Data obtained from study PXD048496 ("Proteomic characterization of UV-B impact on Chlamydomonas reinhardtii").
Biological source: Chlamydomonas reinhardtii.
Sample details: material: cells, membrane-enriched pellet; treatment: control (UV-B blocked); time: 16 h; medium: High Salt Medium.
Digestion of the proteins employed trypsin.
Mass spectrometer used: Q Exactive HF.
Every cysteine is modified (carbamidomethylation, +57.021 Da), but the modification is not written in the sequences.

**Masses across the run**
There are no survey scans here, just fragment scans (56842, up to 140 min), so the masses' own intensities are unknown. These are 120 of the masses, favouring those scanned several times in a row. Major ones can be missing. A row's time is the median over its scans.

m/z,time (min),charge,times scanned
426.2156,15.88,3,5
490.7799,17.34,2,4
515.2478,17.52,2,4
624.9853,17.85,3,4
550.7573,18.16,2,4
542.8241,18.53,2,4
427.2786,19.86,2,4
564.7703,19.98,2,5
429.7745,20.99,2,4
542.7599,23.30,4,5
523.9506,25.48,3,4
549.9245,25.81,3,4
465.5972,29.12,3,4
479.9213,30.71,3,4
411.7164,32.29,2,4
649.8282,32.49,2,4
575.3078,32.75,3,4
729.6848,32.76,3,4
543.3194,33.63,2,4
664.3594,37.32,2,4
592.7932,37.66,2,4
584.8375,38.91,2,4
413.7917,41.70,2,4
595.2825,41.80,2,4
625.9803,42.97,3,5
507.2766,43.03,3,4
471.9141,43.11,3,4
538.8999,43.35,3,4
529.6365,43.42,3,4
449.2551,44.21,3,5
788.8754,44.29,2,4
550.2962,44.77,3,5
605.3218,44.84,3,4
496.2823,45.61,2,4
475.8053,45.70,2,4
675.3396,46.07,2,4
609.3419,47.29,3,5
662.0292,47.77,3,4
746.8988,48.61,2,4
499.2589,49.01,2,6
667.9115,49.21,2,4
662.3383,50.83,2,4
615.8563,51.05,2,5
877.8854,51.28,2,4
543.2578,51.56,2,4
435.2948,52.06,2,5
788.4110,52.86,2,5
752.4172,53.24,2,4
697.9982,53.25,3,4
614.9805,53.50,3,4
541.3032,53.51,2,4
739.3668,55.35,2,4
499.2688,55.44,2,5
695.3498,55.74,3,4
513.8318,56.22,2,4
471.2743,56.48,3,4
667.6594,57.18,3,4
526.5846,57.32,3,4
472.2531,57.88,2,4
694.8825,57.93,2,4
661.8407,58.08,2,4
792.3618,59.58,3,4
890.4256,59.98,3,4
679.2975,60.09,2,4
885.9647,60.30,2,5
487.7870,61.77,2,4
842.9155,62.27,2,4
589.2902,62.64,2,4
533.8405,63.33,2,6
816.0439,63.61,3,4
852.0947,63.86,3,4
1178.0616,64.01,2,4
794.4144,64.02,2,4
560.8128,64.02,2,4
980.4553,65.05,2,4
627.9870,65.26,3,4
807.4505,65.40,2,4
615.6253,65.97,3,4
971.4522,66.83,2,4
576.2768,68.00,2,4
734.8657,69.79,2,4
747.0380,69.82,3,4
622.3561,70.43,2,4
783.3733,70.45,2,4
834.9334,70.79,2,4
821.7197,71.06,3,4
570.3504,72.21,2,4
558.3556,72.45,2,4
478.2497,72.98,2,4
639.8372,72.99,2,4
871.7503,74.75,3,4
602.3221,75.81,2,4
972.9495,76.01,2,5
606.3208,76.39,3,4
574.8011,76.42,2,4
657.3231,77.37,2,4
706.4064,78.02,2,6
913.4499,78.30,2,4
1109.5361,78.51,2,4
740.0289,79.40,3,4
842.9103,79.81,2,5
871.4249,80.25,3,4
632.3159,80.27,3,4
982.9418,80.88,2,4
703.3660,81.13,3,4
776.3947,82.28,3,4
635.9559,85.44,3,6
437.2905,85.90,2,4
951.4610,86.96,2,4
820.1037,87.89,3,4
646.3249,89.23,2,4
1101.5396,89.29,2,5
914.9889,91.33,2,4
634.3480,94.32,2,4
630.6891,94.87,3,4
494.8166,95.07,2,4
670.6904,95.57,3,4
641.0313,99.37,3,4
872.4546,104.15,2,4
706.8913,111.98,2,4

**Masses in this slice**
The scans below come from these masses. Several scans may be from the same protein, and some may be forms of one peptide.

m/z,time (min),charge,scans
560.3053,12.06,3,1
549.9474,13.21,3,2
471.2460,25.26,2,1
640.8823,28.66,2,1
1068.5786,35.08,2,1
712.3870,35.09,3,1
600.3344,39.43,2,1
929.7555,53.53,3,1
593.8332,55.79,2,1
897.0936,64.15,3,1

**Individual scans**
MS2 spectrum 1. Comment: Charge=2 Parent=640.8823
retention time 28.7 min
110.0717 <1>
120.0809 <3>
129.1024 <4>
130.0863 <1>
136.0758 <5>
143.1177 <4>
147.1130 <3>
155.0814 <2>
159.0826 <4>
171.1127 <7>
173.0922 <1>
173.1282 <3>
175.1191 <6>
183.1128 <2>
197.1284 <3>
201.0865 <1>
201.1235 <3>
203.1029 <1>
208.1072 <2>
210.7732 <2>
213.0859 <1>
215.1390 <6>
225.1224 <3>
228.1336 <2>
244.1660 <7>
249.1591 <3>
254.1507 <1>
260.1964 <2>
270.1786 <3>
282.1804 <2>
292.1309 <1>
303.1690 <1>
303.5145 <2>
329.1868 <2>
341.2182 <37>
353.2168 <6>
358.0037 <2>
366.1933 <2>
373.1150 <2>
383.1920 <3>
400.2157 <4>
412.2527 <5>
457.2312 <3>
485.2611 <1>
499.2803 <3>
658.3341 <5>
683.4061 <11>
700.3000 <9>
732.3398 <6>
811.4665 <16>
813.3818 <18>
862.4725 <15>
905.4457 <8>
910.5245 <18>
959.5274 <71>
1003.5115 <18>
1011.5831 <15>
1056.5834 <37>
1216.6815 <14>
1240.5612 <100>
Annotated peaks: {"y1-H2O": 129.1024, "y1-NH3": 130.0863, "a2": 143.1177, "y1": 147.1130, "b2": 171.1127, "y2": 244.1660, "b3": 270.1786, "y3": 341.2182, "b4-H2O": 353.2168, "internal-QSLA": 400.2157, "y4": 412.2527, "y7": 683.4061, "y8": 811.4665, "y9": 910.5245, "y10": 1011.5831}
Assignment: AVVTVQSLAAPPK - 99%
From: Uncharacterized protein (CHLRE_01g012350v5, A0A2K3E5I9)

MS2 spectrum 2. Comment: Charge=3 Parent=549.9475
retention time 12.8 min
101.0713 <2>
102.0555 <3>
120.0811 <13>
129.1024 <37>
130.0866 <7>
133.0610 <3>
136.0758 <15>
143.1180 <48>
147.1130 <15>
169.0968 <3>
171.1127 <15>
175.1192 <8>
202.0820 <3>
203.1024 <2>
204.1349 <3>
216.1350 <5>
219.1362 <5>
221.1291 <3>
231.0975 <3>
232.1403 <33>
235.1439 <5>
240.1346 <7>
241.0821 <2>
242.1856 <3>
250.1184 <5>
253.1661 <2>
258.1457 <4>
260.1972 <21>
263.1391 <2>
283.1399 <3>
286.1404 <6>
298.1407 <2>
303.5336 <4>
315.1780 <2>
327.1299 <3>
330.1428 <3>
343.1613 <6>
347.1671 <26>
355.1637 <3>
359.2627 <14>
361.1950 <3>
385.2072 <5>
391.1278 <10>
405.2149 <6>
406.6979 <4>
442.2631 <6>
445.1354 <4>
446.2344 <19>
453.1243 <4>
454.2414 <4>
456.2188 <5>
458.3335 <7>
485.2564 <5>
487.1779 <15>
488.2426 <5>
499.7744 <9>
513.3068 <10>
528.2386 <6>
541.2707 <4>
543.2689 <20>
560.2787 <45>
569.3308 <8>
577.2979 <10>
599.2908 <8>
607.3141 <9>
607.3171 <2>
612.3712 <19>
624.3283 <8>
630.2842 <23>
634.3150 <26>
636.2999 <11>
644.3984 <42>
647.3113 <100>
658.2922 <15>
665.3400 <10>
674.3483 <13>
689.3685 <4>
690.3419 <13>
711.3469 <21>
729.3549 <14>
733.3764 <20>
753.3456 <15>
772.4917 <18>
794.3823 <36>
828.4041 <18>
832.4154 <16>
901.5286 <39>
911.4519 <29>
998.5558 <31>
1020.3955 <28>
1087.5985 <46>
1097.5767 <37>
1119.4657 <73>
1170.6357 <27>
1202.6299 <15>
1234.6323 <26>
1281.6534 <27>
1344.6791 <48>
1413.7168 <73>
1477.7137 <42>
Annotated peaks: {"immonium Q": 101.0713, "immonium E": 102.0555, "y1-H2O": 129.1024, "y1-NH3": 130.0866, "a2": 143.1180, "y1": 147.1130, "b2": 171.1127, "y2-H2O": 242.1856, "a3": 258.1457, "y2": 260.1972, "b3": 286.1404, "internal-VDQ": 343.1613, "y3": 359.2627, "internal-GEVV": 385.2072, "internal-DQM(+15.99)": 391.1278, "y8-H2O++": 442.2631, "y4": 458.3335, "y9-H2O++": 499.7744, "y6": 644.3984, "y7": 772.4917, "y8": 901.5286, "y9-H2O": 998.5558, "y10": 1087.5985, "y11-CH4SO": 1170.6357, "y11": 1234.6323, "y12-H2O": 1344.6791, "y13-CH4SO": 1413.7168, "y13": 1477.7137}
Assignment: AVDQM(+15.99)ADEKGEVVIK - 99%
From: Succinate--CoA ligase [ADP-forming] subunit beta, mitochondrial (CHLRE_17g703700v5, A8IQ05)

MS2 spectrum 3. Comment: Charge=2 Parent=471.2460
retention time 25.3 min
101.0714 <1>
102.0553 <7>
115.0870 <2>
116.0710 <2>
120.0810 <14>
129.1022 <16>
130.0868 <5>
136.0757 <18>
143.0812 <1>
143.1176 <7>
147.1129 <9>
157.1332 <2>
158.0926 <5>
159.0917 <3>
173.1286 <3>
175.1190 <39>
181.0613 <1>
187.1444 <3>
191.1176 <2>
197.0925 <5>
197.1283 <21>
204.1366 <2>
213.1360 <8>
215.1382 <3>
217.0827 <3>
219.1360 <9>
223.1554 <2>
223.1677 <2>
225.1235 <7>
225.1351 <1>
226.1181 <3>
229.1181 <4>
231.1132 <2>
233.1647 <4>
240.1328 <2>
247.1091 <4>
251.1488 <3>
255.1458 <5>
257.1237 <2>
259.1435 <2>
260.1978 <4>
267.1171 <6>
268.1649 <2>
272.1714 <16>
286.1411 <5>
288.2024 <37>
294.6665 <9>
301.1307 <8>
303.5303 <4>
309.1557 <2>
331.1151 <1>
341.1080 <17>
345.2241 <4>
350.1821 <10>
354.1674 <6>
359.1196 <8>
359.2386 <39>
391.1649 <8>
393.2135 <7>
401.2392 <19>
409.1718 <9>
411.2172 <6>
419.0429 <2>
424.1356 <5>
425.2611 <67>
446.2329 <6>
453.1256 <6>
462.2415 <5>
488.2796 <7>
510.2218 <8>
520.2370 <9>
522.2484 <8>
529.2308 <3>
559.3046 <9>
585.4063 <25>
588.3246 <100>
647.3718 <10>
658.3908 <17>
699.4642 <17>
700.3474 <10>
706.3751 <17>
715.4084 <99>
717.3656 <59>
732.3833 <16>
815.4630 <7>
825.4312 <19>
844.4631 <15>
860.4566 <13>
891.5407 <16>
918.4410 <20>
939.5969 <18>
Annotated peaks: {"immonium Q": 101.0714, "immonium E": 102.0553, "immonium Y": 136.0757, "y1-NH3": 158.0926, "y1": 175.1190, "a2": 197.1283, "b2": 225.1235, "y2": 288.2024, "y4++": 294.6665, "y5-H2O++": 350.1821, "b3": 354.1674, "y3": 425.2611, "prec-H2O++": 462.2415, "y4": 588.3246, "y5-NH3": 700.3474, "y5": 717.3656}
Assignment: (-17.03)-QLEYHLR - 98%
From: Uncharacterized protein (CHLRE_01g012350v5, A0A2K3E5I9)

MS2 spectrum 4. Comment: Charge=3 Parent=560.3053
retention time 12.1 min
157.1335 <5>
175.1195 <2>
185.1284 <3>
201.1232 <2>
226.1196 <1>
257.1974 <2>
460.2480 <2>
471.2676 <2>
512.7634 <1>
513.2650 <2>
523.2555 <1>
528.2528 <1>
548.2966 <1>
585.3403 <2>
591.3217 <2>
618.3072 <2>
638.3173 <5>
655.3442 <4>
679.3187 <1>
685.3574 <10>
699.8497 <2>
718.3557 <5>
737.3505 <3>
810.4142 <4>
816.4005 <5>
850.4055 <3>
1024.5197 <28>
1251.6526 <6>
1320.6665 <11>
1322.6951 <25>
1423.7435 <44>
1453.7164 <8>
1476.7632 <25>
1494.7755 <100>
Annotated peaks: {"a2": 157.1335, "y1": 175.1195, "b2": 185.1284, "internal-QP": 226.1196, "y4": 460.2480, "y10++": 512.7634, "y10++ 13C": 513.2650, "y6": 685.3574, "y10": 1024.5197, "y12": 1251.6526, "y13": 1322.6951, "y14": 1423.7435, "y15-H2O": 1476.7632, "y15": 1494.7755}
Assignment: ALATAARPGGQPQVADR - 99%
From: Uncharacterized protein (CHLRE_01g012350v5, A0A2K3E5I9)

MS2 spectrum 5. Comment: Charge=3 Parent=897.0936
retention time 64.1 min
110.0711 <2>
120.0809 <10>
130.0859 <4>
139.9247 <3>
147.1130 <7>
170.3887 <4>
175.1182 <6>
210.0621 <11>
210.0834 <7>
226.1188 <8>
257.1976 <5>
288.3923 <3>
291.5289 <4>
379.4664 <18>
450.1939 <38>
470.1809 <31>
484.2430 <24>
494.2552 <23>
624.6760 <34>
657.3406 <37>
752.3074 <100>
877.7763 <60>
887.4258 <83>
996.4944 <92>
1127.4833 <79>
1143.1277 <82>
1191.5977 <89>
Annotated peaks: {"immonium H": 110.0711, "immonium F": 120.0809, "y1-NH3": 130.0859, "y1": 147.1130, "internal-GAP": 226.1188, "b9++": 450.1939, "b5": 470.1809, "y4": 494.2552, "b8": 752.3074, "y17-NH3++": 887.4258, "b11": 1127.4833, "y10": 1191.5977}
Assignment: M(+15.99)HGGAPANFLDVGGSANEQQVVEAFK - 90%
From: Succinate--CoA ligase [ADP-forming] subunit beta, mitochondrial (CHLRE_17g703700v5, A8IQ05)

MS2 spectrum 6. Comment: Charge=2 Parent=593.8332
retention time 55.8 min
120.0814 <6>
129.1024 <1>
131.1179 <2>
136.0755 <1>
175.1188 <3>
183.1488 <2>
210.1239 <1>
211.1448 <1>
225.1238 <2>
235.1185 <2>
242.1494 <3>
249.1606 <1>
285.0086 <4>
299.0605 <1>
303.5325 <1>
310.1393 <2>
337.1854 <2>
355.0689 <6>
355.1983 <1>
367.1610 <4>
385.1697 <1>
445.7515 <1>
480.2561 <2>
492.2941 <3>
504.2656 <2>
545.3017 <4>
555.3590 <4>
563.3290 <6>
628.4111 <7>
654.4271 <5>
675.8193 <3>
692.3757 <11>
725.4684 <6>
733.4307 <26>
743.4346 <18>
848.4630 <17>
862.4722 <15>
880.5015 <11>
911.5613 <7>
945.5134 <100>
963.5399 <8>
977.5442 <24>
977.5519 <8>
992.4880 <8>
Annotated peaks: {"immonium F": 120.0814, "y1": 175.1188, "b2-NH3": 225.1238, "b2": 242.1494, "y4": 492.2941, "y5": 563.3290, "y7": 733.4307, "y8": 848.4630, "y9": 945.5134}
Assignment: LQPDGLAAVFR - 99%
From: Uncharacterized protein (CHLRE_01g012350v5, A0A2K3E5I9)
Another precursor seems to contribute: YLSVAVPLAVR/2 at m/z 594.36, with y5 555.3590, y6 654.4271, y7 725.4684, y9 911.5613

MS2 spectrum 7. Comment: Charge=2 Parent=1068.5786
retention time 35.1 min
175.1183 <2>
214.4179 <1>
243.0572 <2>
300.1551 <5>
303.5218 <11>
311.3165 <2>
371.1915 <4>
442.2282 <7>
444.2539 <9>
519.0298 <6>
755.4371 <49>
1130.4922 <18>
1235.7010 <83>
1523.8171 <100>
Annotated peaks: {"y1": 175.1183, "b3": 300.1551, "internal-AEVA": 371.1915, "y4": 444.2539, "y7": 755.4371, "y12": 1235.7010, "y16": 1523.8171}
Assignment: VAEVAAAGGSSPLAAQPLTPATR as its M+1 isotope - 90%
From: Uncharacterized protein (CHLRE_01g012350v5, A0A2K3E5I9)

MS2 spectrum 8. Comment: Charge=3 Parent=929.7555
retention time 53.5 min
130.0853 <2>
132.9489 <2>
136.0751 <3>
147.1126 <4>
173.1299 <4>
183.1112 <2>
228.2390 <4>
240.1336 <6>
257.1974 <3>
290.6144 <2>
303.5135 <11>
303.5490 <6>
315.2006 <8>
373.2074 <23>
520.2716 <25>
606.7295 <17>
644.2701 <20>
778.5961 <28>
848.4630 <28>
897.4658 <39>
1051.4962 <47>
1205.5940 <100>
Annotated peaks: {"y1-NH3": 130.0853, "y1": 147.1126, "y3": 373.2074, "y4": 520.2716, "y7": 848.4630, "y10": 1205.5940}
Assignment: TAGPM(+15.99)M(+15.99)IGCSEGGTSIEDLAEKFPEK - 60%
From: Succinate--CoA ligase [ADP-forming] subunit beta, mitochondrial (CHLRE_17g703700v5, A8IQ05), if the peptide is right

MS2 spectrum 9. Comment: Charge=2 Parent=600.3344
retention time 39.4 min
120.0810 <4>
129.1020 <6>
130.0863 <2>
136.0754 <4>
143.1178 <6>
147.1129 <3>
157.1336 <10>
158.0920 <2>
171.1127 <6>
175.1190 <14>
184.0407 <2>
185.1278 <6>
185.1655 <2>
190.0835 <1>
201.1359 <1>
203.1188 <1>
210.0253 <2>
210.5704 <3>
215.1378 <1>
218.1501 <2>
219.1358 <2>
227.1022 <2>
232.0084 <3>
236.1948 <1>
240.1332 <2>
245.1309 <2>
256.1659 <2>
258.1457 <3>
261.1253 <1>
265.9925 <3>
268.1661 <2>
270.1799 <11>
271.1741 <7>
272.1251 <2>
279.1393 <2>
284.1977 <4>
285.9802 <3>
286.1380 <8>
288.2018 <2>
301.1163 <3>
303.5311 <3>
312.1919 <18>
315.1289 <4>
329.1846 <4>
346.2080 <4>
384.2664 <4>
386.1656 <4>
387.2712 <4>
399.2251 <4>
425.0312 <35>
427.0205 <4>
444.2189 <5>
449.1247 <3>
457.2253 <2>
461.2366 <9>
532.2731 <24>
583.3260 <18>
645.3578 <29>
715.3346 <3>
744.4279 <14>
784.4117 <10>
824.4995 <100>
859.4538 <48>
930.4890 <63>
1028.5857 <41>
Annotated peaks: {"y1-H2O": 129.1020, "y1-NH3": 130.0863, "a2": 143.1178, "y1": 147.1129, "b2": 171.1127, "y2": 218.1501, "b3": 270.1799, "internal-LVA": 284.1977, "internal-VAD": 286.1380, "internal-ADQ": 315.1289, "y3-NH3": 329.1846, "y3": 346.2080, "internal-ADQA": 386.1656, "internal-LVAD": 399.2251, "y4": 461.2366, "y5": 532.2731, "y6": 645.3578, "y7": 744.4279, "y8": 859.4538, "y9": 930.4890}
Assignment: GLVADVIADQAK - 99%
From: Uncharacterized protein (CHLRE_01g012350v5, A0A2K3E5I9)

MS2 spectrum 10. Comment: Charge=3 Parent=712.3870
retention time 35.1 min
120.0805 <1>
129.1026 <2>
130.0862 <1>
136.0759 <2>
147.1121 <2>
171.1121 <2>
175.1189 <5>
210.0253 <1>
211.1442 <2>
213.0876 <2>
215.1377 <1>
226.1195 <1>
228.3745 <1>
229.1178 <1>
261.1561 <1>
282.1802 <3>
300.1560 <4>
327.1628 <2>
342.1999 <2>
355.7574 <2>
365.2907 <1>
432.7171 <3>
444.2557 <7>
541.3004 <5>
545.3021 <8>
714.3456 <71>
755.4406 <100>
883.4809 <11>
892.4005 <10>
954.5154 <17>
Annotated peaks: {"b2": 171.1121, "y1": 175.1189, "internal-PL": 211.1442, "internal-LT": 215.1377, "internal-QP": 226.1195, "internal-EV": 229.1178, "internal-PLA": 282.1802, "b3": 300.1560, "y4": 444.2557, "b6": 541.3004, "y5": 545.3021, "y7": 755.4406}
Assignment: VAEVAAAGGSSPLAAQPLTPATR - 90%
From: Uncharacterized protein (CHLRE_01g012350v5, A0A2K3E5I9)

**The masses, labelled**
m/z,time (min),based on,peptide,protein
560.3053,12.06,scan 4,ALATAARPGGQPQVADR,Uncharacterized protein (A0A2K3E5I9)
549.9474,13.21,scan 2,AVDQM(+15.99)ADEKGEVVIK,"Succinate--CoA ligase [ADP-forming] subunit beta, mitochondrial (A8IQ05)"
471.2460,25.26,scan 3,(-17.03)-QLEYHLR,Uncharacterized protein (A0A2K3E5I9)
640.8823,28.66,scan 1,AVVTVQSLAAPPK,Uncharacterized protein (A0A2K3E5I9)
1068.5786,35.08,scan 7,VAEVAAAGGSSPLAAQPLTPATR as its M+1 isotope,Uncharacterized protein (A0A2K3E5I9)
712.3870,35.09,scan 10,VAEVAAAGGSSPLAAQPLTPATR,Uncharacterized protein (A0A2K3E5I9)
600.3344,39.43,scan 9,GLVADVIADQAK,Uncharacterized protein (A0A2K3E5I9)
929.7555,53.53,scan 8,TAGPM(+15.99)M(+15.99)IGCSEGGTSIEDLAEKFPEK (uncertain),"Succinate--CoA ligase [ADP-forming] subunit beta, mitochondrial (A8IQ05), if the peptide is right"
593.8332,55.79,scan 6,LQPDGLAAVFR,Uncharacterized protein (A0A2K3E5I9)
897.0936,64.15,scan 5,M(+15.99)HGGAPANFLDVGGSANEQQVVEAFK,"Succinate--CoA ligase [ADP-forming] subunit beta, mitochondrial (A8IQ05)"

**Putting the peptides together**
- Scans 1, 3, 4, 6, 7, 9 and 10: 6 peptides of Uncharacterized protein (CHLRE_01g012350v5, A0A2K3E5I9). These scans cover residues 40-51, 73-79, 600-622, 1059-1075, 1167-1177 and 1298-1310 of its 1513 residues.
- Scans 2 and 5: 2 peptides of Succinate--CoA ligase [ADP-forming] subunit beta, mitochondrial (CHLRE_17g703700v5, A8IQ05). These scans cover residues 62-76 and 313-338 of its 421 residues. Scan 8 may belong here too.